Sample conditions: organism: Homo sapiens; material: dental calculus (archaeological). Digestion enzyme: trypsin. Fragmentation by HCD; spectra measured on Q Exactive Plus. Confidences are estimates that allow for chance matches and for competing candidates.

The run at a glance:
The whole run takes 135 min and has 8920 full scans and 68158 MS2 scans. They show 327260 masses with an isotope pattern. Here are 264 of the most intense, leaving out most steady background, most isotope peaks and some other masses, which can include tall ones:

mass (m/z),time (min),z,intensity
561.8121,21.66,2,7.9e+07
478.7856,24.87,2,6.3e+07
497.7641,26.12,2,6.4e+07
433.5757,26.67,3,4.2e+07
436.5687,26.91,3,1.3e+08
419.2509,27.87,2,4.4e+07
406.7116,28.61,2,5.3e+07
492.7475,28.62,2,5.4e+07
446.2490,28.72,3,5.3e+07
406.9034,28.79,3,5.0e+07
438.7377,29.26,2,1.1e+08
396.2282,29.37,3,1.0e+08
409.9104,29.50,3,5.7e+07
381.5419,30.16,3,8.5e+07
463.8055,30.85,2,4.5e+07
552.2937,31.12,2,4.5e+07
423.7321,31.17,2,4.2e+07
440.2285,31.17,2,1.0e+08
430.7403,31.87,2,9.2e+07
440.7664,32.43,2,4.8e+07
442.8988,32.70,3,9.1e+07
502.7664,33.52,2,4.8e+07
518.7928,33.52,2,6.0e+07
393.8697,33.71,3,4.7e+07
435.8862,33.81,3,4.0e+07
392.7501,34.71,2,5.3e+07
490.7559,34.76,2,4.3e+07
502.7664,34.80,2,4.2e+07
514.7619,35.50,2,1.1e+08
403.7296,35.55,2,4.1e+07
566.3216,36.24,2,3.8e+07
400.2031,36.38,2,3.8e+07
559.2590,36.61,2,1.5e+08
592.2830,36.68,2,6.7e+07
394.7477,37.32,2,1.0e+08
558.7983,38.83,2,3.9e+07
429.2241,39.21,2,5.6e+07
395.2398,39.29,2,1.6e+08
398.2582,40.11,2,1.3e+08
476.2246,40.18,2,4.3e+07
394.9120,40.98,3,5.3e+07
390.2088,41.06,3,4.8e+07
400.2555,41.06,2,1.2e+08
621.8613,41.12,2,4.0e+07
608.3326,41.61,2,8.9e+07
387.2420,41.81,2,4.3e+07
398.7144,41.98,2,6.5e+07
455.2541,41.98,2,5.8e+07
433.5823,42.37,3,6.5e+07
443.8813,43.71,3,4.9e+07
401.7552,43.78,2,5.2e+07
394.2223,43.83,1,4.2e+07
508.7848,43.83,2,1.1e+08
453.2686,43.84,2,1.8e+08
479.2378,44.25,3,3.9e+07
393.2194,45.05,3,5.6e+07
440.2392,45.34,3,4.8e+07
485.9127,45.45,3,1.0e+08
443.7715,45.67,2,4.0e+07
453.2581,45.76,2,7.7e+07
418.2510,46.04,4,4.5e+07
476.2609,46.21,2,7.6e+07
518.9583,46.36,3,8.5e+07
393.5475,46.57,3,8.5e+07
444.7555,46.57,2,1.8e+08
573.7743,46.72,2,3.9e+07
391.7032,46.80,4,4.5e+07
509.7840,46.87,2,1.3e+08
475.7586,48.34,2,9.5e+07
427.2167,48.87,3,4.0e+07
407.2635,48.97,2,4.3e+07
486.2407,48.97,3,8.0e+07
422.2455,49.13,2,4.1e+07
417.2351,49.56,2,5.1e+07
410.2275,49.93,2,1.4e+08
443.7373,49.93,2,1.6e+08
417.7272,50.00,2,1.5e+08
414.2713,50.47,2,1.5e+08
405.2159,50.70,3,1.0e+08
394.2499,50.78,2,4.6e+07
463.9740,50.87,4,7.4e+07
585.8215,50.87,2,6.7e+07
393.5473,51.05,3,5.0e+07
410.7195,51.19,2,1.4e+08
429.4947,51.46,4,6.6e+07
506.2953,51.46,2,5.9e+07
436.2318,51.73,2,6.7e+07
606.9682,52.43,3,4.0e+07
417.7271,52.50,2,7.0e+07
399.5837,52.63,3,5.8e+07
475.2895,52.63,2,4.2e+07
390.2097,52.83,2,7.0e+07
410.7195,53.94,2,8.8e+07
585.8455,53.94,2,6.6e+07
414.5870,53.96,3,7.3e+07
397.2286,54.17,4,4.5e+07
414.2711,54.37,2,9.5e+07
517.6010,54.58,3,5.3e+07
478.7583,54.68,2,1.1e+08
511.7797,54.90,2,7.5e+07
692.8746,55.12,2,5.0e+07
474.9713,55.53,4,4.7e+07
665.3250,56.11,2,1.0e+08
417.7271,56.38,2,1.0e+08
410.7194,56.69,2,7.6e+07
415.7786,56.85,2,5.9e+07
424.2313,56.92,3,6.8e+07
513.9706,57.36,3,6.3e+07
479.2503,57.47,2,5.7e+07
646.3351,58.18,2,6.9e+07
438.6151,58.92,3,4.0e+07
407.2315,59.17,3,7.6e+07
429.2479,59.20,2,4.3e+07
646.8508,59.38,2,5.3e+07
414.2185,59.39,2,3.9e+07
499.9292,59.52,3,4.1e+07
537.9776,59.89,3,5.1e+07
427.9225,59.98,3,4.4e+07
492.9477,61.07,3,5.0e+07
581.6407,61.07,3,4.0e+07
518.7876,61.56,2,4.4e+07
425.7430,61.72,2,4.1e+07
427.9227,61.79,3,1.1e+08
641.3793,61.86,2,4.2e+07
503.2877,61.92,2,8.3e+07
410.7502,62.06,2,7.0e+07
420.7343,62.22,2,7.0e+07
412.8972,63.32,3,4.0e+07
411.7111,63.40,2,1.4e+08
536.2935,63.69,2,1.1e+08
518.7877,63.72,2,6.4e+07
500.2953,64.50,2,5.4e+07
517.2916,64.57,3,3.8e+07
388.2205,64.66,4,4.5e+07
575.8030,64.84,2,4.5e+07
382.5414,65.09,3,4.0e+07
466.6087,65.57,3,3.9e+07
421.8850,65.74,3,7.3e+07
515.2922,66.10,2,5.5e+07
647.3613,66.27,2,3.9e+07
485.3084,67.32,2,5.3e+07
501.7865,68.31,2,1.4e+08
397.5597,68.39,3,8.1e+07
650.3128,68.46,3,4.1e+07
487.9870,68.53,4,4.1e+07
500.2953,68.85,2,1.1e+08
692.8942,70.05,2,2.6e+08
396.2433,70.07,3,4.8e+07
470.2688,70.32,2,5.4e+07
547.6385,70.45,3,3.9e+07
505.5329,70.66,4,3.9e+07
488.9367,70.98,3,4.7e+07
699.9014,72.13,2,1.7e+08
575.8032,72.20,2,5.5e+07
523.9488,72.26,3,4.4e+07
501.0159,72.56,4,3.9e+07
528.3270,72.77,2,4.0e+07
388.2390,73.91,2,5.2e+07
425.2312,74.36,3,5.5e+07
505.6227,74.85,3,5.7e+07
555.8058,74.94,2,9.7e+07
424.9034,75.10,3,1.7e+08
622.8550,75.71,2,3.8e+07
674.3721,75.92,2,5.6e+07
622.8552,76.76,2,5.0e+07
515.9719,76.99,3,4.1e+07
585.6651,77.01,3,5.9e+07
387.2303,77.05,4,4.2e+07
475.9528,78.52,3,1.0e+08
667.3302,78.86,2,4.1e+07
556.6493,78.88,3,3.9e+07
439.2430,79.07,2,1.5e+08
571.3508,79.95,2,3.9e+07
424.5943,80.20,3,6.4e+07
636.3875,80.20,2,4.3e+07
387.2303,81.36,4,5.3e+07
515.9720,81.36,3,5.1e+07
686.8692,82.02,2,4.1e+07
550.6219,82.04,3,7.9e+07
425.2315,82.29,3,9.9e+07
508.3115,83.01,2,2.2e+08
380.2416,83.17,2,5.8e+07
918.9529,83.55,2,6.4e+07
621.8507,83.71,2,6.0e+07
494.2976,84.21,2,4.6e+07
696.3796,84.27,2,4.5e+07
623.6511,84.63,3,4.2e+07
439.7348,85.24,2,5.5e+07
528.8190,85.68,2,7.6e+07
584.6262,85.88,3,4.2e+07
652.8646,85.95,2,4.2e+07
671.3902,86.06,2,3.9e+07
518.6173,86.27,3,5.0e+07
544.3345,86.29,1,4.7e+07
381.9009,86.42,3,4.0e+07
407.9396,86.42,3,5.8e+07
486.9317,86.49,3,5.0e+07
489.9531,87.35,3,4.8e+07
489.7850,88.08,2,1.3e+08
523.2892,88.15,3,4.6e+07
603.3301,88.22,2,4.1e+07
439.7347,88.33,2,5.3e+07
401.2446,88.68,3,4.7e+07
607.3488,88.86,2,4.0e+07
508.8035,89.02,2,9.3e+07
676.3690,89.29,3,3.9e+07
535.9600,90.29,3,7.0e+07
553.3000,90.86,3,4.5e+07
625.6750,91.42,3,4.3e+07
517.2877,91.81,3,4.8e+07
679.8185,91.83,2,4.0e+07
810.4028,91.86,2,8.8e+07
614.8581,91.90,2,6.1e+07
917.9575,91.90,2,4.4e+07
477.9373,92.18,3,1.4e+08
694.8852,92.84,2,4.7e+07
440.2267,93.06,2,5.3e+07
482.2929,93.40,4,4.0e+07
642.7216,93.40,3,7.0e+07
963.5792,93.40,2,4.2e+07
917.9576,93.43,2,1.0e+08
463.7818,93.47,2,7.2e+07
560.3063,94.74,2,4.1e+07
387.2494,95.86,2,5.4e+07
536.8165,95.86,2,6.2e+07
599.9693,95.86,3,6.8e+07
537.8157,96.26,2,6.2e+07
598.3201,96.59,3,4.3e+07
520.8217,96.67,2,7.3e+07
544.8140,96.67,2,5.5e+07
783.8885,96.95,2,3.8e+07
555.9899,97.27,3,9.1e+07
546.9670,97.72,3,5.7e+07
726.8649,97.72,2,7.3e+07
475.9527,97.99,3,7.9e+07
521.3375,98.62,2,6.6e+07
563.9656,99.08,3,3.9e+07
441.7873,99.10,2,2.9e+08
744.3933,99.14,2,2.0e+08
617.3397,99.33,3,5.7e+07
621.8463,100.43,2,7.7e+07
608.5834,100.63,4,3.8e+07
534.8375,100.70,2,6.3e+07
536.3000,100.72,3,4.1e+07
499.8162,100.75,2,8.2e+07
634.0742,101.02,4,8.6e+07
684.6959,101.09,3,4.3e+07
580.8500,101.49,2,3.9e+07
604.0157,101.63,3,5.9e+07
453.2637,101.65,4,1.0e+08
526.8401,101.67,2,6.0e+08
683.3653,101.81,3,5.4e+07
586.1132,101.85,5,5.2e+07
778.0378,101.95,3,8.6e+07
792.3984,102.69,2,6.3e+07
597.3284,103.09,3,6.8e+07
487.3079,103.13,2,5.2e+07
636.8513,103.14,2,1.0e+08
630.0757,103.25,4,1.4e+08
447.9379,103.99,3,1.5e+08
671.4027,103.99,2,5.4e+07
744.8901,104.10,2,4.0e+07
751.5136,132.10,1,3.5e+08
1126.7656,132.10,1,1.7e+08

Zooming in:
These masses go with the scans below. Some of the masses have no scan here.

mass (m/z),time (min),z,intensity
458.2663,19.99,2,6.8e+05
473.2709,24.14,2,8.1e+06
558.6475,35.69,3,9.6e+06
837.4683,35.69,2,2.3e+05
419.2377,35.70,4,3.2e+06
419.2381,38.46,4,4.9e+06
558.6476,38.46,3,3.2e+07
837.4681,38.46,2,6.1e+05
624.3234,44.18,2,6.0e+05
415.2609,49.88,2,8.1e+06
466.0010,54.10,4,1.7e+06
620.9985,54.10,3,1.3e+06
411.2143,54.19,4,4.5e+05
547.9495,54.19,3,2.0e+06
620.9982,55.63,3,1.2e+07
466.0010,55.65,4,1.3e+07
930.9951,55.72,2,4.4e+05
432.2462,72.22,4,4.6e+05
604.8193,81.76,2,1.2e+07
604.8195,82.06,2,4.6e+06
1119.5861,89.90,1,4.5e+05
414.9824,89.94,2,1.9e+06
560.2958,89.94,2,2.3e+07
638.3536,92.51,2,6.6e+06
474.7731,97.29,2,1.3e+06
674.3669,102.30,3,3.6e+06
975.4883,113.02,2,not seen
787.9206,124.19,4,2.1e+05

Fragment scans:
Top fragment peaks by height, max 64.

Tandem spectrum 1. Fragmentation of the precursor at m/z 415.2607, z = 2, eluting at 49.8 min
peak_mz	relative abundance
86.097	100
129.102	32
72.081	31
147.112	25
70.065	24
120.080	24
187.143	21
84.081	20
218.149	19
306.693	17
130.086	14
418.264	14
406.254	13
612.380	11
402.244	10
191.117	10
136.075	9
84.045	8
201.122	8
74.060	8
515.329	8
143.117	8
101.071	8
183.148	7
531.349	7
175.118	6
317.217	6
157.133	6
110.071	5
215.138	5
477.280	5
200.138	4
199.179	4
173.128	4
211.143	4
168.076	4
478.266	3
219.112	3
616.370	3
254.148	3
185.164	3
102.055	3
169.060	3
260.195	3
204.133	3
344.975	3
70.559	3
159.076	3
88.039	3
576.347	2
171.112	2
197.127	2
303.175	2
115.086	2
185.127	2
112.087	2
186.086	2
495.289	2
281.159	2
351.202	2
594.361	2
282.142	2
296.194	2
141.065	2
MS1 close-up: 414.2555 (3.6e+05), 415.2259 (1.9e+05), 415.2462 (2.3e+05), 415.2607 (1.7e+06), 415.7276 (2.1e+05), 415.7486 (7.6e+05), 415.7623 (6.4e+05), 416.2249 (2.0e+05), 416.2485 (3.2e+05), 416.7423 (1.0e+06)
Assignments:
| m/z | ion |
|---|---|
| 147.112 | y1 |
| 218.149 | y2 |
| 317.217 | y3 |
| 418.264 | y4 |
| 531.349 | y5 |
| 186.086 | b2 |
| 129.102 | y1-H2O |
| 130.086 | y1-NH3 |
| 200.138 | y2-H2O |
| 201.122 | y2-NH3 |
| 168.076 | b2-H2O |
| 169.060 | b2-NH3 |
| 281.159 | b3-H2O |
| 282.142 | b3-NH3 |
| 495.289 | b5-H2O |
| 594.361 | b6-H2O |
| 101.071 | a1 |
| 406.254 | prec-H2O++ |
| 143.117 | internal GL-CO |
| 171.112 | internal GL |
| 187.143 | internal LT-CO |
| 197.127 | internal LT-H2O |
| 215.138 | internal LT |
| 72.081 | Imm-V |
| 74.060 | Imm-T |
| 84.045 | Imm-Q-NH3 |
| 84.081 | Imm-K-NH3 |
| 86.097 | Imm-L/I |
Match: QGLLTVAK (almost certain)

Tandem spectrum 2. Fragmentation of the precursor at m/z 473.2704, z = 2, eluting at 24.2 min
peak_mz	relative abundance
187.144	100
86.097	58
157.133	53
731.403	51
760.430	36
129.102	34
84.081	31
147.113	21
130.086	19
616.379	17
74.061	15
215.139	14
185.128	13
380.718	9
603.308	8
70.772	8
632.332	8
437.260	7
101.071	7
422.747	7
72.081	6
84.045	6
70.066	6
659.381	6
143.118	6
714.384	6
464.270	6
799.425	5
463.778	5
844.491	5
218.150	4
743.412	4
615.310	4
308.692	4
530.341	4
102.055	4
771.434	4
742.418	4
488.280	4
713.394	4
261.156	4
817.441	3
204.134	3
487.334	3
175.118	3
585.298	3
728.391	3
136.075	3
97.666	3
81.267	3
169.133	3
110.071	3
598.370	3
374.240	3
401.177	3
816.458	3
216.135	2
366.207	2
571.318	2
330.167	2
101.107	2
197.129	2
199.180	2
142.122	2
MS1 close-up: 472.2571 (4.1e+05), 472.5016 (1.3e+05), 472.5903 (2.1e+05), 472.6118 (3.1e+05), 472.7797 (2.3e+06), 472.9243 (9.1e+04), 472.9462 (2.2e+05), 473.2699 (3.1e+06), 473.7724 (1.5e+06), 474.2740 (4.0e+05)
Assignments:
| m/z | ion |
|---|---|
| 147.113 | y1 |
| 218.150 | y2 |
| 487.334 | y4 |
| 616.379 | y5 |
| 308.692 | y5++ |
| 731.403 | y6 |
| 366.207 | y6++ |
| 844.491 | y7 |
| 422.747 | y7++ |
| 215.139 | b2 |
| 330.167 | b3 |
| 615.310 | b5 |
| 728.391 | b6 |
| 799.425 | b7 |
| 129.102 | y1-H2O |
| 130.086 | y1-NH3 |
| 598.370 | y5-H2O |
| 713.394 | y6-H2O |
| 714.384 | y6-NH3 |
| 197.129 | b2-H2O |
| 74.061 | a1 |
| 187.144 | a2 |
| 771.434 | a7 |
| 464.270 | prec-H2O++ |
| 157.133 | internal LA-CO |
| 185.128 | internal LA |
| 401.177 | internal DER |
| 84.045 | Imm-E-H2O |
| 84.081 | Imm-K-NH3 |
| 86.097 | Imm-L/I |
| 101.107 | Imm-K |
| 102.055 | Imm-E |
Match: TLDERLAK (almost certain)

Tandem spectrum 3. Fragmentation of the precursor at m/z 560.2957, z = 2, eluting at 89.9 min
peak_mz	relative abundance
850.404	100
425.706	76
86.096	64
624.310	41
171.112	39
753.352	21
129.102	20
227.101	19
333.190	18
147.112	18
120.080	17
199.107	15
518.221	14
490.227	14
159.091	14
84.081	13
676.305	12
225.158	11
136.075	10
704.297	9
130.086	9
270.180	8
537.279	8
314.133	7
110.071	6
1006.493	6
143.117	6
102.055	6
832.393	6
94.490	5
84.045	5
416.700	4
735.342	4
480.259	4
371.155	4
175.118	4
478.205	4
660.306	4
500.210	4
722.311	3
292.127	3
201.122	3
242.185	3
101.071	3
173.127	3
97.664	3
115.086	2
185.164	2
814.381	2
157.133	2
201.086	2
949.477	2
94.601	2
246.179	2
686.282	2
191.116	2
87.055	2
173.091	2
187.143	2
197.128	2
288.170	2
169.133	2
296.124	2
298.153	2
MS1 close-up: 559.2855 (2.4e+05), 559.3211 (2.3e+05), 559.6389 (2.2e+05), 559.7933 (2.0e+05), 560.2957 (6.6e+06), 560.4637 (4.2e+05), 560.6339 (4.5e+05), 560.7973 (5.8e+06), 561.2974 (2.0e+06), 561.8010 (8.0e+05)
Assignments:
| m/z | ion |
|---|---|
| 147.112 | y1 |
| 333.190 | y2 |
| 480.259 | y3 |
| 537.279 | y4 |
| 624.310 | y5 |
| 753.352 | y6 |
| 850.404 | y7 |
| 425.706 | y7++ |
| 949.477 | y8 |
| 1006.493 | y9 |
| 171.112 | b2 |
| 270.180 | b3 |
| 129.102 | y1-H2O |
| 130.086 | y1-NH3 |
| 735.342 | y6-H2O |
| 832.393 | y7-H2O |
| 416.700 | y7-H2O++ |
| 143.117 | a2 |
| 242.185 | a3 |
| 169.133 | internal VP-CO |
| 197.128 | internal VP |
| 199.107 | internal PE-CO |
| 227.101 | internal PE |
| 292.127 | internal SGF |
| 296.124 | internal PES-H2O |
| 314.133 | internal PES |
| 371.155 | internal PESG |
| 478.205 | internal SGFW |
| 518.221 | internal PESGF |
| 704.297 | internal PESGFW |
| 84.045 | Imm-E-H2O |
| 84.081 | Imm-K-NH3 |
| 86.096 | Imm-L/I |
| 102.055 | Imm-E |
| 120.080 | Imm-F |
| 159.091 | Imm-W |
Match: LGVPESGFWK (almost certain)

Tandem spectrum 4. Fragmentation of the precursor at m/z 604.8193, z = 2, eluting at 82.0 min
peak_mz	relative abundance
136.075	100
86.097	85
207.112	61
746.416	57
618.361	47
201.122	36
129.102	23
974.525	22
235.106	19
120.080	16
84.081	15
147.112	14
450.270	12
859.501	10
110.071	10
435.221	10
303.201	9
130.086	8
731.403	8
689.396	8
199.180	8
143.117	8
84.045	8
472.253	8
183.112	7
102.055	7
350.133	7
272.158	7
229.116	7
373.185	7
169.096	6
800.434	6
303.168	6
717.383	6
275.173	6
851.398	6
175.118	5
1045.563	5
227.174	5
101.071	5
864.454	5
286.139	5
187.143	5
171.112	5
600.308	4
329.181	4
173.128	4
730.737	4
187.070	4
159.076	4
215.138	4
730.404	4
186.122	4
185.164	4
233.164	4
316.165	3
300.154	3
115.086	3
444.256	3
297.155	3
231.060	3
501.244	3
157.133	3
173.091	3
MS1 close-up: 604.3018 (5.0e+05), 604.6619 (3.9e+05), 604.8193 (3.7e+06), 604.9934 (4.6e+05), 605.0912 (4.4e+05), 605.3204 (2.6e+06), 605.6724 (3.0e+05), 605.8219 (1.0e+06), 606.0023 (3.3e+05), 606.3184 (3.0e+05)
Assignments:
| m/z | ion |
|---|---|
| 147.112 | y1 |
| 303.201 | y3 |
| 450.270 | y4 |
| 618.361 | y6 |
| 689.396 | y7 |
| 746.416 | y8 |
| 859.501 | y9 |
| 974.525 | y10 |
| 1045.563 | y11 |
| 235.106 | b2 |
| 350.133 | b3 |
| 129.102 | y1-H2O |
| 130.086 | y1-NH3 |
| 207.112 | a2 |
| 143.117 | internal LG-CO |
| 159.076 | internal AD-CO |
| 169.096 | internal AP |
| 171.112 | internal LG |
| 187.070 | internal AD |
| 201.122 | internal DL-CO |
| 229.116 | internal DL |
| 286.139 | internal DLG |
| 297.155 | internal GAPA |
| 300.154 | internal ADL |
| 316.165 | internal PAF |
| 373.185 | internal PAFG |
| 472.253 | internal PAFGV |
| 84.081 | Imm-K-NH3 |
| 86.097 | Imm-L/I |
| 120.080 | Imm-F |
| 136.075 | Imm-Y |
Match: YADLGAPAFGVK (almost certain)

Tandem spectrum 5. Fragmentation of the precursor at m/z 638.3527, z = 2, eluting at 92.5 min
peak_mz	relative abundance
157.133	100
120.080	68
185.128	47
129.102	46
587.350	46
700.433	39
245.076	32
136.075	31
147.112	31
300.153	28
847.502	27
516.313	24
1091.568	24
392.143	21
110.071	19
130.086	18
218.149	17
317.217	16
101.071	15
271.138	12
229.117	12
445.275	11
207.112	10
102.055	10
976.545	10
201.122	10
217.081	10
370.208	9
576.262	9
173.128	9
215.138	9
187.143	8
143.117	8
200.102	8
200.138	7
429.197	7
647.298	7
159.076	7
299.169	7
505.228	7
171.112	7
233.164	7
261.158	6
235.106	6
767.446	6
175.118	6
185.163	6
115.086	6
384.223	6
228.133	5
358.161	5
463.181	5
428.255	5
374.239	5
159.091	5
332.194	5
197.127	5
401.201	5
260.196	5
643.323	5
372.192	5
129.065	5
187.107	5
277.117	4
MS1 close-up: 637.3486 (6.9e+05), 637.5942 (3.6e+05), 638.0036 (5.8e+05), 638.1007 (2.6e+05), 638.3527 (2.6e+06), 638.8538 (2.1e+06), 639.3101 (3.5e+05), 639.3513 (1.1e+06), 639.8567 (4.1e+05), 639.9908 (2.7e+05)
Assignments:
| m/z | ion |
|---|---|
| 147.112 | y1 |
| 218.149 | y2 |
| 317.217 | y3 |
| 445.275 | y4 |
| 516.313 | y5 |
| 587.350 | y6 |
| 700.433 | y7 |
| 847.502 | y8 |
| 976.545 | y9 |
| 1091.568 | y10 |
| 185.128 | b2 |
| 300.153 | b3 |
| 429.197 | b4 |
| 576.262 | b5 |
| 129.102 | y1-H2O |
| 130.086 | y1-NH3 |
| 200.138 | y2-H2O |
| 201.122 | y2-NH3 |
| 157.133 | a2 |
| 401.201 | a4 |
| 143.117 | internal VA-CO |
| 171.112 | internal VA |
| 200.102 | internal AQ |
| 217.081 | internal DE-CO |
| 228.133 | internal QV |
| 229.117 | internal LD |
| 233.164 | internal FL-CO |
| 245.076 | internal DE |
| 261.158 | internal FL |
| 271.138 | internal AAQ |
| 277.117 | internal EF |
| 299.169 | internal AQV |
| 332.194 | internal FLA |
| 358.161 | internal LDE |
| 370.208 | internal AAQV |
| 384.223 | internal LAAQ |
| 392.143 | internal DEF |
| 505.228 | internal LDEF |
| 101.071 | Imm-Q |
| 102.055 | Imm-E |
| 120.080 | Imm-F |
Match: ALDEFLAAQVAK (almost certain)

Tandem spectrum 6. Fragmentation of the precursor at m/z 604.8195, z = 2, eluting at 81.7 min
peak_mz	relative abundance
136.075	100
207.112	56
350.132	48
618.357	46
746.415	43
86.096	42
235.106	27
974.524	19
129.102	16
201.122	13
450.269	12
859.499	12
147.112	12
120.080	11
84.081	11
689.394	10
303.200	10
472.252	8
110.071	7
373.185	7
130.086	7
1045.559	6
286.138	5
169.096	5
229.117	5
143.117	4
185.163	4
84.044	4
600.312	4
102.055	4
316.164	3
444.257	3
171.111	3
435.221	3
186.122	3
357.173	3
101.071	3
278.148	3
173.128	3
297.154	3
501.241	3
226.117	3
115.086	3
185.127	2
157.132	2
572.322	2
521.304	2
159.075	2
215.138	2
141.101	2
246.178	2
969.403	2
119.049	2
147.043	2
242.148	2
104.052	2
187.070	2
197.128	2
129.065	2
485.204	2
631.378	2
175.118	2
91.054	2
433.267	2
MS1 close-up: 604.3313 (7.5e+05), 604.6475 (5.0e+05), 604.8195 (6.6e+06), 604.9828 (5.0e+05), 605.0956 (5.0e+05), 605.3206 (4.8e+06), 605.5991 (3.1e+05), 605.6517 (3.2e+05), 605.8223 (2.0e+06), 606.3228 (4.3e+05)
Same precursor as scan 4 and at about the same time. The peaks in common include that scan's y3, y4, y6, y7, y8, y9, y10 and y11.
Assignments:
| m/z | ion |
|---|---|
| 147.112 | y1 |
| 246.178 | y2 |
| 303.200 | y3 |
| 450.269 | y4 |
| 521.304 | y5 |
| 618.357 | y6 |
| 689.394 | y7 |
| 746.415 | y8 |
| 859.499 | y9 |
| 974.524 | y10 |
| 1045.559 | y11 |
| 235.106 | b2 |
| 350.132 | b3 |
| 129.102 | y1-H2O |
| 130.086 | y1-NH3 |
| 207.112 | a2 |
| 101.071 | internal GA-CO |
| 129.065 | internal GA |
| 141.101 | internal AP-CO |
| 143.117 | internal LG-CO |
| 159.075 | internal AD-CO |
| 169.096 | internal AP |
| 171.111 | internal LG |
| 187.070 | internal AD |
| 201.122 | internal DL-CO |
| 226.117 | internal GAP |
| 229.117 | internal DL |
| 242.148 | internal LGA |
| 286.138 | internal DLG |
| 297.154 | internal GAPA |
| 316.164 | internal PAF |
| 357.173 | internal ADLG |
| 373.185 | internal PAFG |
| 472.252 | internal PAFGV |
| 84.081 | Imm-K-NH3 |
| 86.096 | Imm-L/I |
| 120.080 | Imm-F |
| 136.075 | Imm-Y |
Match: YADLGAPAFGVK (almost certain)

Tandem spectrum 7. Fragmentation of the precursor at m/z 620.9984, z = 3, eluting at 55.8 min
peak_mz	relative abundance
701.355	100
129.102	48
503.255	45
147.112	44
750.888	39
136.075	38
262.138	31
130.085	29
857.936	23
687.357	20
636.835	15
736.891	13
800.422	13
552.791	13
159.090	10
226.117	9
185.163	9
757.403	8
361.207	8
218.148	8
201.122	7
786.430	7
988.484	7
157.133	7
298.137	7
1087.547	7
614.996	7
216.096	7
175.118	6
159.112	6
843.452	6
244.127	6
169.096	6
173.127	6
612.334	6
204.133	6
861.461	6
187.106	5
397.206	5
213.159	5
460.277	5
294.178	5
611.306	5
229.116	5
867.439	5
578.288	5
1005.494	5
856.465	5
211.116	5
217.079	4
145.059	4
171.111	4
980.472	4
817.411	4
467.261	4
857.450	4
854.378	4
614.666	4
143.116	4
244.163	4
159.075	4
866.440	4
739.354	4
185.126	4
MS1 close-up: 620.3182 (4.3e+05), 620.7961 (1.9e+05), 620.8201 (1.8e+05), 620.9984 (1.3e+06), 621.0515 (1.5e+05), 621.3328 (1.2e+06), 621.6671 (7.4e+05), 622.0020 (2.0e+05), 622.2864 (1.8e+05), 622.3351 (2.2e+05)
Assignments:
| m/z | ion |
|---|---|
| 147.112 | y1 |
| 262.138 | y2 |
| 361.207 | y3 |
| 460.277 | y4 |
| 757.403 | y7 |
| 856.465 | y8 |
| 503.255 | b8++ |
| 552.791 | b9++ |
| 636.835 | b11++ |
| 701.355 | b12++ |
| 750.888 | b13++ |
| 800.422 | b14++ |
| 857.936 | b15++ |
| 129.102 | y1-H2O |
| 130.085 | y1-NH3 |
| 244.127 | y2-H2O |
| 211.116 | b2-NH3 |
| 988.484 | b8-NH3 |
| 1087.547 | b9-NH3 |
| 614.996 | prec-H2O+++ |
| 169.096 | internal PA |
| 201.122 | internal EV-CO |
| 229.116 | internal EV |
| 298.137 | internal PAE |
| 397.206 | internal VPAE |
| 136.075 | Imm-Y |
Match: ARYLTREDVPAEVVDK (almost certain)

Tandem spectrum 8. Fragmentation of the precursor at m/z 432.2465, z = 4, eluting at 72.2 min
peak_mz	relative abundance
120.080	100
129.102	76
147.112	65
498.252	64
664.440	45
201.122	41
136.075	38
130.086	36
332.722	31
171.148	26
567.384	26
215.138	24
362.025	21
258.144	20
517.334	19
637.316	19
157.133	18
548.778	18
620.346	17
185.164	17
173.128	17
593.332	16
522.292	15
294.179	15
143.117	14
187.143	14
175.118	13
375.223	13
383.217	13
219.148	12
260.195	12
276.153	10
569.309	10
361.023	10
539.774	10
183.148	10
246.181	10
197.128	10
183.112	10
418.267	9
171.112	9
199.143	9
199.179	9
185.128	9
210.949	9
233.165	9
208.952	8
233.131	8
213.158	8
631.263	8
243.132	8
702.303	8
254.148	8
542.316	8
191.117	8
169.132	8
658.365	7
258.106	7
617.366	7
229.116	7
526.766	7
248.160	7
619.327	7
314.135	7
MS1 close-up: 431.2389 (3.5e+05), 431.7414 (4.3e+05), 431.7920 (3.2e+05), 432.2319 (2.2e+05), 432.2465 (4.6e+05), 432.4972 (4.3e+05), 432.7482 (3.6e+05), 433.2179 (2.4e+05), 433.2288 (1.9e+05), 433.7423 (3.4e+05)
Assignments:
| m/z | ion |
|---|---|
| 147.112 | y1 |
| 246.181 | y2 |
| 418.267 | y4 |
| 517.334 | y5 |
| 498.252 | b8++ |
| 548.778 | b9++ |
| 129.102 | y1-H2O |
| 130.086 | y1-NH3 |
| 201.122 | y4-NH3++ |
| 539.774 | b9-H2O++ |
| 136.075 | Imm-Y |
Match: RRYAYLGDTIVATVK (highly likely)

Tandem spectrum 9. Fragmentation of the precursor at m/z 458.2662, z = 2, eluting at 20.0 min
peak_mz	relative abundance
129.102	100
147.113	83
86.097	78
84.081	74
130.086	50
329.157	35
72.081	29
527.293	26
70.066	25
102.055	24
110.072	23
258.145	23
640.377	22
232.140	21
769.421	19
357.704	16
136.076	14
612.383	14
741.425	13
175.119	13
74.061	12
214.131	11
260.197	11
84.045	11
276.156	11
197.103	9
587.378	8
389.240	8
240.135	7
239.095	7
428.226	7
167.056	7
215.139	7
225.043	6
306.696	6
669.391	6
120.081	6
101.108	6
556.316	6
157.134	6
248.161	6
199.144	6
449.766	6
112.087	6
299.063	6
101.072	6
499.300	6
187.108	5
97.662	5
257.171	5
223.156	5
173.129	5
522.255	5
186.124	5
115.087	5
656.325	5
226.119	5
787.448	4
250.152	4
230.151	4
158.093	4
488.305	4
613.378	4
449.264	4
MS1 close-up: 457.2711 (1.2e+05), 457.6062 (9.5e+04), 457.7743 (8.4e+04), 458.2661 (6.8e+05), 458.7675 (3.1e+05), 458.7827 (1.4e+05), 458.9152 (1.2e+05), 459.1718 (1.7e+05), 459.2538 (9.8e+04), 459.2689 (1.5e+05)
Assignments:
| m/z | ion |
|---|---|
| 147.113 | y1 |
| 276.156 | y2 |
| 389.240 | y3 |
| 488.305 | y4 |
| 587.378 | y5 |
| 214.131 | b2 |
| 329.157 | b3 |
| 428.226 | b4 |
| 527.293 | b5 |
| 640.377 | b6 |
| 769.421 | b7 |
| 129.102 | y1-H2O |
| 130.086 | y1-NH3 |
| 258.145 | y2-H2O |
| 197.103 | b2-NH3 |
| 499.300 | a5 |
| 612.383 | a6 |
| 741.425 | a7 |
| 449.264 | prec-H2O++ |
| 199.144 | internal VV |
| 72.081 | Imm-V |
| 84.045 | Imm-E-H2O |
| 84.081 | Imm-K-NH3 |
| 86.097 | Imm-L/I |
| 101.108 | Imm-K |
| 102.055 | Imm-E |
| 112.087 | Imm-R-NH3 |
Match: GRN[Deamidated]VVLEK (almost certain)

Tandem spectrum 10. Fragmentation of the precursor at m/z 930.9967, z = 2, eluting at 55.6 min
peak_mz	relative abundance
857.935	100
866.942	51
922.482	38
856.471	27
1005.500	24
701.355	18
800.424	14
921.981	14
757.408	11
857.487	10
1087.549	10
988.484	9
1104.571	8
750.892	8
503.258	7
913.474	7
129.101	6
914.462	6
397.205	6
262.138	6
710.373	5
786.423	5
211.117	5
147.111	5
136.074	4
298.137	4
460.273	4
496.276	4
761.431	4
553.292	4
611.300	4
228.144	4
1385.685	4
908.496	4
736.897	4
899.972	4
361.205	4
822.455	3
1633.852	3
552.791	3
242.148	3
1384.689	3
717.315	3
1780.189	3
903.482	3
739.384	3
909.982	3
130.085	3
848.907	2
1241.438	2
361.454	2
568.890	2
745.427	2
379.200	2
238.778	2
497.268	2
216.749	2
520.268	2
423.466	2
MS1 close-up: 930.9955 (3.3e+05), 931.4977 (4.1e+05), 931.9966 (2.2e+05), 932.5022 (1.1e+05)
The same neutral mass as scan 7, in a different charge state and at about the same time. Recurring here: that scan's b14++, b15++, y1, y2, y3, y4, y7 and y8.
Assignments:
| m/z | ion |
|---|---|
| 147.111 | y1 |
| 262.138 | y2 |
| 361.205 | y3 |
| 460.273 | y4 |
| 757.408 | y7 |
| 856.471 | y8 |
| 1633.852 | y14 |
| 228.144 | b2 |
| 761.431 | b6 |
| 1005.500 | b8 |
| 503.258 | b8++ |
| 1104.571 | b9 |
| 552.791 | b9++ |
| 701.355 | b12++ |
| 750.892 | b13++ |
| 800.424 | b14++ |
| 857.935 | b15++ |
| 129.101 | y1-H2O |
| 130.085 | y1-NH3 |
| 739.384 | y7-H2O |
| 211.117 | b2-NH3 |
| 988.484 | b8-NH3 |
| 1087.549 | b9-NH3 |
| 1384.689 | b12-NH3 |
| 921.981 | prec-H2O++ |
| 922.482 | prec-NH3++ |
| 298.137 | internal PAE |
| 397.205 | internal VPAE |
| 496.276 | internal PAEVV |
| 611.300 | internal PAEVVD |
| 136.074 | Imm-Y |
| 553.292 | b9++ isotope |
| 1385.685 | b12-NH3 isotope |
Match: ARYLTREDVPAEVVDK (almost certain)

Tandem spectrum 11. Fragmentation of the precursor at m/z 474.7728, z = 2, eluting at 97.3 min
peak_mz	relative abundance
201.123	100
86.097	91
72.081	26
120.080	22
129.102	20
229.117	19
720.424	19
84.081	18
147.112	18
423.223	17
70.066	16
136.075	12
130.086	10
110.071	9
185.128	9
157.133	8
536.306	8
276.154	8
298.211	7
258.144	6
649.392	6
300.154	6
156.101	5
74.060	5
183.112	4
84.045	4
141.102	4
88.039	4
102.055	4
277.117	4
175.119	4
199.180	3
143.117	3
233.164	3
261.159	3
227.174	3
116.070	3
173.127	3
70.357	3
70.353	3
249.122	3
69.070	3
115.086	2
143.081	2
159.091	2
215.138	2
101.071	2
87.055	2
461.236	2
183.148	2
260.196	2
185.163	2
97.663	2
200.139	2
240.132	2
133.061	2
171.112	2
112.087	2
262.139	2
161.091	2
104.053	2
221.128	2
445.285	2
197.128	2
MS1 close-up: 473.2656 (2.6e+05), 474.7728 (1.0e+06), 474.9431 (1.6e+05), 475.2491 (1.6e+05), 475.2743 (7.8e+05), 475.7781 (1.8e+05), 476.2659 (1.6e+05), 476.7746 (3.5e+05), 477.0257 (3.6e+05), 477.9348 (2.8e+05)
Assignments:
| m/z | ion |
|---|---|
| 147.112 | y1 |
| 276.154 | y2 |
| 423.223 | y3 |
| 536.306 | y4 |
| 649.392 | y5 |
| 720.424 | y6 |
| 229.117 | b2 |
| 300.154 | b3 |
| 129.102 | y1-H2O |
| 130.086 | y1-NH3 |
| 258.144 | y2-H2O |
| 88.039 | a1 |
| 201.123 | a2 |
| 157.133 | internal IA-CO |
| 185.128 | internal IA |
| 199.180 | internal LI-CO |
| 227.174 | internal LI |
| 233.164 | internal IF-CO |
| 249.122 | internal FE-CO |
| 261.159 | internal IF |
| 277.117 | internal FE |
| 298.211 | internal IAL |
| 84.045 | Imm-E-H2O |
| 84.081 | Imm-K-NH3 |
| 86.097 | Imm-L/I |
| 102.055 | Imm-E |
| 120.080 | Imm-F |
Match: N[Deamidated]IALIFEK (highly likely)

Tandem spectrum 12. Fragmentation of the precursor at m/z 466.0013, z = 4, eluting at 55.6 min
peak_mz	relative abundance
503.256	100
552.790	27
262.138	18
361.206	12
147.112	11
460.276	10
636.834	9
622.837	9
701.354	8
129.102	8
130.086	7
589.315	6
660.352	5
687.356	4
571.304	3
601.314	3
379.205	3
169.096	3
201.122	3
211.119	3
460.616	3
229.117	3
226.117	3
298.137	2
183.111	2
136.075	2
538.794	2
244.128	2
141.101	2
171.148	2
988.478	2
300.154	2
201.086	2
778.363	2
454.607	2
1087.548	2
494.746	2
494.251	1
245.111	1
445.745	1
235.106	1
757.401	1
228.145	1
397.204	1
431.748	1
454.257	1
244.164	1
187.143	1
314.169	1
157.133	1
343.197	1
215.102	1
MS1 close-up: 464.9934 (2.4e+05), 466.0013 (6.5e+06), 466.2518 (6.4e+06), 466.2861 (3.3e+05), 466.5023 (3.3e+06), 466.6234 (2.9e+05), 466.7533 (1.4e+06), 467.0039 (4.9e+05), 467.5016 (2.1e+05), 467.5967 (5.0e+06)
Same neutral mass as scan 7, in a different charge state and at about the same time. Recurring here: that scan's b9++, b11++, b12++, y1, y2, y3, y4 and y7.
Assignments:
| m/z | ion |
|---|---|
| 147.112 | y1 |
| 262.138 | y2 |
| 361.206 | y3 |
| 460.276 | y4 |
| 589.315 | y5 |
| 660.352 | y6 |
| 757.401 | y7 |
| 379.205 | y7++ |
| 228.145 | b2 |
| 445.745 | b7++ |
| 503.256 | b8++ |
| 552.790 | b9++ |
| 601.314 | b10++ |
| 636.834 | b11++ |
| 701.354 | b12++ |
| 129.102 | y1-H2O |
| 130.086 | y1-NH3 |
| 244.128 | y2-H2O |
| 245.111 | y2-NH3 |
| 343.197 | y3-H2O |
| 571.304 | y5-H2O |
| 211.119 | b2-NH3 |
| 988.478 | b8-NH3 |
| 494.251 | b8-H2O++ |
| 494.746 | b8-NH3++ |
| 1087.548 | b9-NH3 |
| 141.101 | internal PA-CO |
| 169.096 | internal PA |
| 201.086 | internal AE |
| 201.122 | internal EV-CO |
| 215.102 | internal DV |
| 229.117 | internal EV |
| 298.137 | internal PAE |
| 300.154 | internal AEV |
| 314.169 | internal VVD |
| 397.204 | internal VPAE |
| 136.075 | Imm-Y |
Match: ARYLTREDVPAEVVDK (almost certain)

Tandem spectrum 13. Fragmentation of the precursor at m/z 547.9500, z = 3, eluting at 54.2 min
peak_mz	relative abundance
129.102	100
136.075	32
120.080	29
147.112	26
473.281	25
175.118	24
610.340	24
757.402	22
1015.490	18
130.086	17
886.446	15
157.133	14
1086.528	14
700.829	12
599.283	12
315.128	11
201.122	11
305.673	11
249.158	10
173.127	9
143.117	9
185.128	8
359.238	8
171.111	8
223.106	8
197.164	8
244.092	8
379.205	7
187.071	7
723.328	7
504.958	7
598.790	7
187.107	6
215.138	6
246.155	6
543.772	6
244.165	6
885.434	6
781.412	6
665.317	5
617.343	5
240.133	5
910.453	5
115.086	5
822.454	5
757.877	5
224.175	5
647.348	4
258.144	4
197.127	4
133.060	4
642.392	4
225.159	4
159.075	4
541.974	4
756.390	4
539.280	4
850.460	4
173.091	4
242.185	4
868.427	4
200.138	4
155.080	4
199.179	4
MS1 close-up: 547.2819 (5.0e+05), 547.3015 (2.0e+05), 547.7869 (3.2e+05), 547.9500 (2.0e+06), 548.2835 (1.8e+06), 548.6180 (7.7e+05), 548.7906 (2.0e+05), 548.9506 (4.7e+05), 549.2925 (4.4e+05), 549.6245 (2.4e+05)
Assignments:
| m/z | ion |
|---|---|
| 175.118 | y1 |
| 246.155 | y2 |
| 359.238 | y3 |
| 473.281 | y4 |
| 610.340 | y5 |
| 305.673 | y5++ |
| 757.402 | y6 |
| 379.205 | y6++ |
| 886.446 | y7 |
| 1015.490 | y8 |
| 1086.528 | y9 |
| 543.772 | y9++ |
| 665.317 | y11++ |
| 700.829 | y12++ |
| 242.185 | b2 |
| 756.390 | b7 |
| 885.434 | b8 |
| 598.790 | y10-H2O++ |
| 599.283 | y10-NH3++ |
| 224.175 | b2-H2O |
| 225.159 | b2-NH3 |
| 539.280 | b5-NH3 |
| 157.133 | internal LA-CO |
| 159.075 | internal AD-CO |
| 185.128 | internal LA |
| 187.071 | internal AD |
| 244.092 | internal DQ |
| 315.128 | internal ADQ |
| 120.080 | Imm-F |
Match: KLADQAEEFHNLAR (almost certain)

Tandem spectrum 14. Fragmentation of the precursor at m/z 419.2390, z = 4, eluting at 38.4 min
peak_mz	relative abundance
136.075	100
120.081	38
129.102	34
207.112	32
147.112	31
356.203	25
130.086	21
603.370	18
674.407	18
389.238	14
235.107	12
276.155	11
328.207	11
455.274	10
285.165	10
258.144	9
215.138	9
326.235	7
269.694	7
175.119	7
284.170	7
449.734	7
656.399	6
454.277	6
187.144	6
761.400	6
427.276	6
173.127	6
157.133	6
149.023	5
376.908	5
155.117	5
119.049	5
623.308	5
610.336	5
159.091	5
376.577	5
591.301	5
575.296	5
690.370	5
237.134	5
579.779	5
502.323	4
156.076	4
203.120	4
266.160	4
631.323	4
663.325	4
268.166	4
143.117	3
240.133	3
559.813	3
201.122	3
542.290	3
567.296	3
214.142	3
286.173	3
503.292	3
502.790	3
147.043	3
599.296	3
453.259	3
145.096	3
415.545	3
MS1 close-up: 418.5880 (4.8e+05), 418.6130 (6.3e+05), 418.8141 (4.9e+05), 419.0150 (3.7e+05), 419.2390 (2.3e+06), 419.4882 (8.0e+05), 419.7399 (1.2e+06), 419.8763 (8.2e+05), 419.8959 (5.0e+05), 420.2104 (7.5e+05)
Assignments:
| m/z | ion |
|---|---|
| 147.112 | y1 |
| 453.259 | y8++ |
| 502.790 | y9++ |
| 559.813 | y10++ |
| 610.336 | y11++ |
| 285.165 | b2 |
| 356.203 | b3 |
| 455.274 | b4 |
| 129.102 | y1-H2O |
| 130.086 | y1-NH3 |
| 328.207 | a3 |
| 427.276 | a4 |
| 503.292 | y9++ isotope |
Match: RQAVTNVDRTISSVK (almost certain)

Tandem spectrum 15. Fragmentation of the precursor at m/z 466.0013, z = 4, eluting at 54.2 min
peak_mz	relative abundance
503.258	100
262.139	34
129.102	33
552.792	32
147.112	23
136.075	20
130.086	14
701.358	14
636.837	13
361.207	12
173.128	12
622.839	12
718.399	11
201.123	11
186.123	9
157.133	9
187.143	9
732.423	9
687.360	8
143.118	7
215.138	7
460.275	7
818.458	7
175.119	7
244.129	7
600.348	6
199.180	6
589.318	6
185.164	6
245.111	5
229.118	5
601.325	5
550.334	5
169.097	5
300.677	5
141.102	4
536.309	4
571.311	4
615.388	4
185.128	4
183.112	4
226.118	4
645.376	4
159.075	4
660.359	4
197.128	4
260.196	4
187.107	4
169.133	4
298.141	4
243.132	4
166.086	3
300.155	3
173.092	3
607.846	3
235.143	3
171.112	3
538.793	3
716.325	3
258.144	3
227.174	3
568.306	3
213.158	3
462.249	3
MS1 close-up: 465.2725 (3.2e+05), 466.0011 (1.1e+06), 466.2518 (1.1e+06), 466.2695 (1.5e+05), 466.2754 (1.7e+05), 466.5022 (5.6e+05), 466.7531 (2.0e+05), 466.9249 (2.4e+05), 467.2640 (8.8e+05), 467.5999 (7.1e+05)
Same precursor as scan 12. Recurring here: that scan's b11++, b12++, y1, y2, y3, y4, y5 and y6.
Assignments:
| m/z | ion |
|---|---|
| 147.112 | y1 |
| 262.139 | y2 |
| 361.207 | y3 |
| 460.275 | y4 |
| 589.318 | y5 |
| 660.359 | y6 |
| 503.258 | b8++ |
| 552.792 | b9++ |
| 636.837 | b11++ |
| 701.358 | b12++ |
| 129.102 | y1-H2O |
| 130.086 | y1-NH3 |
| 244.129 | y2-H2O |
| 245.111 | y2-NH3 |
| 571.311 | y5-H2O |
| 141.102 | internal PA-CO |
| 169.097 | internal PA |
| 169.133 | internal VP-CO |
| 187.143 | internal LT-CO |
| 197.128 | internal VP |
| 201.123 | internal EV-CO |
| 215.138 | internal LT |
| 229.118 | internal EV |
| 298.141 | internal PAE |
| 300.155 | internal AEV |
| 136.075 | Imm-Y |
Match: ARYLTREDVPAEVVDK (almost certain)

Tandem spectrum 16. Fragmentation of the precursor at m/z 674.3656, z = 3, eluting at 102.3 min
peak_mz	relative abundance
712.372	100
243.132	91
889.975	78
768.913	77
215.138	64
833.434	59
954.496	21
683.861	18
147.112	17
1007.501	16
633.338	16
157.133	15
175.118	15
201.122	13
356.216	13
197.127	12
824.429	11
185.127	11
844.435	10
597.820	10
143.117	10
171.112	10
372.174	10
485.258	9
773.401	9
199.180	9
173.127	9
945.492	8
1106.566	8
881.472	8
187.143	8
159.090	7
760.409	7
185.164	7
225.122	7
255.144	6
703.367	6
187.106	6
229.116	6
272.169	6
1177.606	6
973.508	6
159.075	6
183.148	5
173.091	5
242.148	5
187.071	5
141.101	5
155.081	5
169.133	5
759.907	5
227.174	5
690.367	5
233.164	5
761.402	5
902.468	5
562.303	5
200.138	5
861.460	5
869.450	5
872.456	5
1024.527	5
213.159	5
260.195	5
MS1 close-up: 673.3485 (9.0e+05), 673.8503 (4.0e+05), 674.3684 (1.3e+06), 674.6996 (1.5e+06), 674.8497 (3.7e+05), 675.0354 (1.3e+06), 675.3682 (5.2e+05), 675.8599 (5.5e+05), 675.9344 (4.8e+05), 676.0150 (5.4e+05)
Assignments:
| m/z | ion |
|---|---|
| 175.118 | y1 |
| 272.169 | y2 |
| 861.460 | y8 |
| 1024.527 | y9 |
| 562.303 | y10++ |
| 597.820 | y11++ |
| 633.338 | y12++ |
| 683.861 | y13++ |
| 712.372 | y14++ |
| 768.913 | y15++ |
| 833.434 | y16++ |
| 889.975 | y17++ |
| 954.496 | y18++ |
| 243.132 | b2 |
| 356.216 | b3 |
| 485.258 | b4 |
| 255.144 | y2-NH3 |
| 773.401 | y7-NH3 |
| 844.435 | y8-NH3 |
| 1007.501 | y9-NH3 |
| 1106.566 | y10-NH3 |
| 1177.606 | y11-NH3 |
| 703.367 | y14-H2O++ |
| 759.907 | y15-H2O++ |
| 824.429 | y16-H2O++ |
| 945.492 | y18-H2O++ |
| 225.122 | b2-H2O |
| 215.138 | a2 |
| 143.117 | internal LG-CO |
| 155.081 | internal TA-H2O |
| 159.075 | internal GT |
| 171.112 | internal LG |
| 173.091 | internal TA |
| 242.148 | internal AAV |
| 372.174 | internal ELE |
| 760.409 | y15-H2O++ isotope |
Match: IELELGTAAVYAGRSAFPR (almost certain)

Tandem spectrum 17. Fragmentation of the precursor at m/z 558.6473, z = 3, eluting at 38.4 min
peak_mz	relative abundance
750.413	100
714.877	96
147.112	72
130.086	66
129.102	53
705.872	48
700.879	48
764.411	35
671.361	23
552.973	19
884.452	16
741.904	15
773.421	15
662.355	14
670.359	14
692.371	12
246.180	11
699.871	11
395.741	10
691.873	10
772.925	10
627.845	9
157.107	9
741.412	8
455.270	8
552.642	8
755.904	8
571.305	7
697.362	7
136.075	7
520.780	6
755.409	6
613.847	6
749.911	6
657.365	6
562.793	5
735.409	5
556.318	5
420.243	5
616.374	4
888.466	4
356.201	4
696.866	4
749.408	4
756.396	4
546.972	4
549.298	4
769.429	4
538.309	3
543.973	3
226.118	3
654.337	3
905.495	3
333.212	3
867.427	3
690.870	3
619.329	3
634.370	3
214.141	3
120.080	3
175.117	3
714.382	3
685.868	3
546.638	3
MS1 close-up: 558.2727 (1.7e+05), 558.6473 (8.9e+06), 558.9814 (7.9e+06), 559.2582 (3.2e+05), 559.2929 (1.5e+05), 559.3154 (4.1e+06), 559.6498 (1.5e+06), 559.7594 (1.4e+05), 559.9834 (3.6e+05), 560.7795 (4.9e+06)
The same neutral mass as scan 14, at another charge and at about the same time. The peaks in common include scan 14's b3, b4 and y1.
Assignments:
| m/z | ion |
|---|---|
| 147.112 | y1 |
| 246.180 | y2 |
| 333.212 | y3 |
| 420.243 | y4 |
| 634.370 | y6 |
| 395.741 | y7++ |
| 905.495 | y8 |
| 356.201 | b3 |
| 455.270 | b4 |
| 556.318 | b5 |
| 670.359 | b6 |
| 769.429 | b7 |
| 884.452 | b8 |
| 520.780 | b9++ |
| 571.305 | b10++ |
| 627.845 | b11++ |
| 671.361 | b12++ |
| 714.877 | b13++ |
| 764.411 | b14++ |
| 129.102 | y1-H2O |
| 130.086 | y1-NH3 |
| 888.466 | y8-NH3 |
| 750.413 | y14-H2O++ |
| 538.309 | b5-H2O |
| 867.427 | b8-NH3 |
| 562.793 | b10-NH3++ |
| 619.329 | b11-NH3++ |
| 662.355 | b12-H2O++ |
| 705.872 | b13-H2O++ |
| 755.409 | b14-H2O++ |
| 755.904 | b14-NH3++ |
| 552.642 | prec-H2O+++ |
| 552.973 | prec-NH3+++ |
Match: RQAVTNVDRTISSVK (almost certain)

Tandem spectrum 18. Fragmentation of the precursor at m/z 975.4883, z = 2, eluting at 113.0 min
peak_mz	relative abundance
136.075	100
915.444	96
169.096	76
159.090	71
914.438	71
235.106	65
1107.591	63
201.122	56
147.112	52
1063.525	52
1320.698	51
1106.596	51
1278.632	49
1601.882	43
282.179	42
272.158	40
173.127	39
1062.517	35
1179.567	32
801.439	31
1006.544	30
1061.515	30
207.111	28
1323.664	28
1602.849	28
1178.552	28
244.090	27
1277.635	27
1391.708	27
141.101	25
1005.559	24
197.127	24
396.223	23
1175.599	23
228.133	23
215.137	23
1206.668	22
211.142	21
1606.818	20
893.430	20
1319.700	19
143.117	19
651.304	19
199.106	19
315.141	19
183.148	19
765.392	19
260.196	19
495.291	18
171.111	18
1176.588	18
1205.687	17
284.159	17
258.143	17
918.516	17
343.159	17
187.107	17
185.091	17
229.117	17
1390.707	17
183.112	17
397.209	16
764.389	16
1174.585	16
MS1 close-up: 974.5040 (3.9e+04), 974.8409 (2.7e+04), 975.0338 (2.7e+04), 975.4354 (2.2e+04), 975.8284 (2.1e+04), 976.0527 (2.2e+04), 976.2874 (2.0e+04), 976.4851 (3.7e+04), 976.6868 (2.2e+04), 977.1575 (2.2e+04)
Assignments:
| m/z | ion |
|---|---|
| 147.112 | y1 |
| 651.304 | y5 |
| 764.389 | y6 |
| 893.430 | y7 |
| 1063.525 | y9 |
| 1178.552 | y10 |
| 1277.635 | y11 |
| 1390.707 | y12 |
| 244.090 | b3 |
| 258.143 | y2-NH3 |
| 159.090 | Imm-W |
| 765.392 | y6 isotope |
| 1278.632 | y11 isotope |
| 1391.708 | y12 isotope |
Match: GGEWQIVDGLELNDFQK picked at isotope +2 (highly likely)

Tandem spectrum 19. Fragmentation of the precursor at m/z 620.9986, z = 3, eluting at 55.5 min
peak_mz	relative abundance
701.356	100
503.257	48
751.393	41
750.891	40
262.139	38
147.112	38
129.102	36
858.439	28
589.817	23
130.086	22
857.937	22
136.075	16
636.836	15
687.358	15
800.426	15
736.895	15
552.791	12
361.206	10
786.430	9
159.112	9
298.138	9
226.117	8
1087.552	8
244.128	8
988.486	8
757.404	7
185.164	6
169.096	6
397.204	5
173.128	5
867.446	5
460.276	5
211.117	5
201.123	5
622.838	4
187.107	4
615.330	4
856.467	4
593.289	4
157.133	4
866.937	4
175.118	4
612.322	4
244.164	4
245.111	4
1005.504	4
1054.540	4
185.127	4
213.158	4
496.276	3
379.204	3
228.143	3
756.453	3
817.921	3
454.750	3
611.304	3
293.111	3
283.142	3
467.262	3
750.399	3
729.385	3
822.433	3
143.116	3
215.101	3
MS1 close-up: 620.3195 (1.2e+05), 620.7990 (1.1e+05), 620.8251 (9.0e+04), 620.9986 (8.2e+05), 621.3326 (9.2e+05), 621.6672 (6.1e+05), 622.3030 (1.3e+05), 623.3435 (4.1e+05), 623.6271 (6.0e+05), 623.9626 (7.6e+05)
The same precursor as scan 7 and at about the same time. The peaks in common include scan 7's b14++, b15++, y1, y2, y3, y4, y7 and y8.
Assignments:
| m/z | ion |
|---|---|
| 147.112 | y1 |
| 262.139 | y2 |
| 361.206 | y3 |
| 460.276 | y4 |
| 757.404 | y7 |
| 379.204 | y7++ |
| 856.467 | y8 |
| 228.143 | b2 |
| 1005.504 | b8 |
| 503.257 | b8++ |
| 552.791 | b9++ |
| 636.836 | b11++ |
| 701.356 | b12++ |
| 750.891 | b13++ |
| 800.426 | b14++ |
| 857.937 | b15++ |
| 129.102 | y1-H2O |
| 130.086 | y1-NH3 |
| 244.128 | y2-H2O |
| 245.111 | y2-NH3 |
| 211.117 | b2-NH3 |
| 988.486 | b8-NH3 |
| 1087.552 | b9-NH3 |
| 169.096 | internal PA |
| 187.107 | internal DV-CO |
| 215.101 | internal DV |
| 298.138 | internal PAE |
| 397.204 | internal VPAE |
| 496.276 | internal PAEVV |
| 611.304 | internal PAEVVD |
| 136.075 | Imm-Y |
| 751.393 | b13++ isotope |
| 858.439 | b15++ isotope |
Match: ARYLTREDVPAEVVDK (almost certain)

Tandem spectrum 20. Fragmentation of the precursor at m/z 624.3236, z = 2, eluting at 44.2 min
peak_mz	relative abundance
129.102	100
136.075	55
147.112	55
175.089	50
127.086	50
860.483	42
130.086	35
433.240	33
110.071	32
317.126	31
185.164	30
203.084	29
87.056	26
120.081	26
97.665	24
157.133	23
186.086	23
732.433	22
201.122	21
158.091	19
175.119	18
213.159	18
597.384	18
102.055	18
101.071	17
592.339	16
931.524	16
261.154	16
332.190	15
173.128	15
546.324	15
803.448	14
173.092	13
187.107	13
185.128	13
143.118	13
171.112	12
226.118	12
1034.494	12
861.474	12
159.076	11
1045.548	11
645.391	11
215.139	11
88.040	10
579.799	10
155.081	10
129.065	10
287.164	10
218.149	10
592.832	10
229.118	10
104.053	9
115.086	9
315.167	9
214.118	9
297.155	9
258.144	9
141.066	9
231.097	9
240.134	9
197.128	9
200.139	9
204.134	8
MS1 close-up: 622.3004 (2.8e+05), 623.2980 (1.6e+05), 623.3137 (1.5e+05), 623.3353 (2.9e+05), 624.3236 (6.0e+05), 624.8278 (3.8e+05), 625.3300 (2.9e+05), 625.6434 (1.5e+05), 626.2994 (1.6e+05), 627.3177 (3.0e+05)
Assignments:
| m/z | ion |
|---|---|
| 147.112 | y1 |
| 261.154 | y2 |
| 332.190 | y3 |
| 433.240 | y4 |
| 546.324 | y5 |
| 645.391 | y6 |
| 860.483 | y9 |
| 931.524 | y10 |
| 1045.548 | y11 |
| 203.084 | b2 |
| 317.126 | b3 |
| 129.102 | y1-H2O |
| 130.086 | y1-NH3 |
| 315.167 | y3-NH3 |
| 579.799 | y12-H2O++ |
| 175.089 | a2 |
| 240.134 | internal ASV-H2O |
| 258.144 | internal ASV |
| 87.056 | Imm-N |
| 104.053 | Imm-M |
Match: AMNAGASVITANK (almost certain)

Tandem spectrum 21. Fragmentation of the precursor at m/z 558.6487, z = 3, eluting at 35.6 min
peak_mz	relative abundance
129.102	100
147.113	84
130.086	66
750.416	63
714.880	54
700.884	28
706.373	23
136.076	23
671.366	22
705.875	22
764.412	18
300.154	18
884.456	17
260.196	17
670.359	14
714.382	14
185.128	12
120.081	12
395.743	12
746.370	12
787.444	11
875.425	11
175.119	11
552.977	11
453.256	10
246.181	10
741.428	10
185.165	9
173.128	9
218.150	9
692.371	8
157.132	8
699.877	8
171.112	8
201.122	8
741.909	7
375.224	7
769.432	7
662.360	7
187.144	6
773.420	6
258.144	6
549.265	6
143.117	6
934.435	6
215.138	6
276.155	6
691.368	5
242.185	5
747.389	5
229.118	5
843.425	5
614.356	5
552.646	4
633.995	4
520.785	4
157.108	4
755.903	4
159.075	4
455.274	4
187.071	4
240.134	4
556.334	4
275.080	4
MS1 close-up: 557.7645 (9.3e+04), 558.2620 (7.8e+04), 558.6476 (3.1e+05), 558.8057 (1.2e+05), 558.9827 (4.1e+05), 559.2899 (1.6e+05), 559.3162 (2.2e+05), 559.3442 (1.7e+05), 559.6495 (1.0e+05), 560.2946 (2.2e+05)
The same neutral mass as scan 14, at another charge, but 3 min earlier. Recurring here: that scan's b4, y1 and y8++.
Assignments:
| m/z | ion |
|---|---|
| 147.113 | y1 |
| 246.181 | y2 |
| 395.743 | y7++ |
| 453.256 | y8++ |
| 455.274 | b4 |
| 670.359 | b6 |
| 769.432 | b7 |
| 884.456 | b8 |
| 520.785 | b9++ |
| 671.366 | b12++ |
| 714.880 | b13++ |
| 764.412 | b14++ |
| 129.102 | y1-H2O |
| 130.086 | y1-NH3 |
| 750.416 | y14-H2O++ |
| 662.360 | b12-H2O++ |
| 705.875 | b13-H2O++ |
| 706.373 | b13-NH3++ |
| 755.903 | b14-NH3++ |
| 552.646 | prec-H2O+++ |
| 552.977 | prec-NH3+++ |
| 143.117 | internal AV-CO |
| 171.112 | internal AV |
| 173.128 | internal VT-CO |
| 187.144 | internal TI-CO |
| 201.122 | internal VT |
| 215.138 | internal TI |
Match: RQAVTNVDRTISSVK (almost certain)

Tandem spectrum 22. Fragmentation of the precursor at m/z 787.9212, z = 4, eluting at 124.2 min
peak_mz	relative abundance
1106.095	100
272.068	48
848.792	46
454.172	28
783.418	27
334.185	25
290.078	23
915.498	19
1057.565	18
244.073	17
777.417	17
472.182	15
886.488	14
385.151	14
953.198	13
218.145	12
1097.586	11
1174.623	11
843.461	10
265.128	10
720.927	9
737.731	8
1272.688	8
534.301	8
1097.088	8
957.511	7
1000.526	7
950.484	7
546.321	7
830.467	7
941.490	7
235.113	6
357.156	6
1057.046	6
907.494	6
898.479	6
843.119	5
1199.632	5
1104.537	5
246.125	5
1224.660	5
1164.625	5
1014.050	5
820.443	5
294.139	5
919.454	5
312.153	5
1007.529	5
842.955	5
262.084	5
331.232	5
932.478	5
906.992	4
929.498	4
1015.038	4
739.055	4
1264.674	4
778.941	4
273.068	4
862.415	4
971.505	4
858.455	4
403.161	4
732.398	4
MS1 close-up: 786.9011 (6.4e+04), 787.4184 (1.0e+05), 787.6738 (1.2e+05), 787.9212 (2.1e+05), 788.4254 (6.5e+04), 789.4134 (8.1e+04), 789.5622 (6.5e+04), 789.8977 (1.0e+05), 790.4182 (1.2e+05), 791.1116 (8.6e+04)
Assignments:
| m/z | ion |
|---|---|
| 331.232 | y3 |
| 546.321 | y5 |
| 830.467 | y8 |
| 720.927 | y13++ |
| 842.955 | y15++ |
| 906.992 | y16++ |
| 957.511 | y17++ |
| 1014.050 | y18++ |
| 1057.565 | y19++ |
| 1106.095 | y20++ |
| 737.731 | y20+++ |
| 1174.623 | y21++ |
| 783.418 | y21+++ |
| 1272.688 | y23++ |
| 848.792 | y23+++ |
| 886.488 | y24+++ |
| 915.498 | y25+++ |
| 953.198 | y26+++ |
| 290.078 | b2 |
| 403.161 | b3 |
| 898.479 | y16-NH3++ |
| 1097.088 | y20-H2O++ |
| 1097.586 | y20-NH3++ |
| 272.068 | b2-H2O |
| 385.151 | b3-H2O |
| 472.182 | b4-H2O |
| 262.084 | a2 |
| 334.185 | internal PVH |
| 843.461 | y15++ isotope |
| 907.494 | y16++ isotope |
Match: EC[Carbamidomethyl]LSLPVHPSLTQEDLERIVNAVNTLAK picked at isotope +2 (almost certain)

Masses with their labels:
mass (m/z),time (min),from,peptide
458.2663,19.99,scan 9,GRN[Deamidated]VVLEK
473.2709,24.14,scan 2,TLDERLAK
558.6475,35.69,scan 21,RQAVTNVDRTISSVK
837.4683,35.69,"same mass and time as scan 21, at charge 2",RQAVTNVDRTISSVK
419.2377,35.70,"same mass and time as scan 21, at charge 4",RQAVTNVDRTISSVK
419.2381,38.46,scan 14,RQAVTNVDRTISSVK
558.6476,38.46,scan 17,RQAVTNVDRTISSVK
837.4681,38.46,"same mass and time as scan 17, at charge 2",RQAVTNVDRTISSVK
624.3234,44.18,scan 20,AMNAGASVITANK
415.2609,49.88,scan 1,QGLLTVAK
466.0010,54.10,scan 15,ARYLTREDVPAEVVDK
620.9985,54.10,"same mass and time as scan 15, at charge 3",ARYLTREDVPAEVVDK
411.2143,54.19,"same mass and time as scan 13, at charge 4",KLADQAEEFHNLAR
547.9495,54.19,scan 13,KLADQAEEFHNLAR
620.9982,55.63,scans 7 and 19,ARYLTREDVPAEVVDK
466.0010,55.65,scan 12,ARYLTREDVPAEVVDK
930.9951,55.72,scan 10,ARYLTREDVPAEVVDK
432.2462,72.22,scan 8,RRYAYLGDTIVATVK
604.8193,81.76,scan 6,YADLGAPAFGVK
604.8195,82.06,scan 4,YADLGAPAFGVK
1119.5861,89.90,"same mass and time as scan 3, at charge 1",LGVPESGFWK
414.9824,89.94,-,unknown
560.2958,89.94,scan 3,LGVPESGFWK
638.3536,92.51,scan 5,ALDEFLAAQVAK
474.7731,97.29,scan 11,N[Deamidated]IALIFEK
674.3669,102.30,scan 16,IELELGTAAVYAGRSAFPR
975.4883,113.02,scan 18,GGEWQIVDGLELNDFQK picked at isotope +2
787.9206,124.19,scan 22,EC[Carbamidomethyl]LSLPVHPSLTQEDLERIVNAVNTLAK picked at isotope +2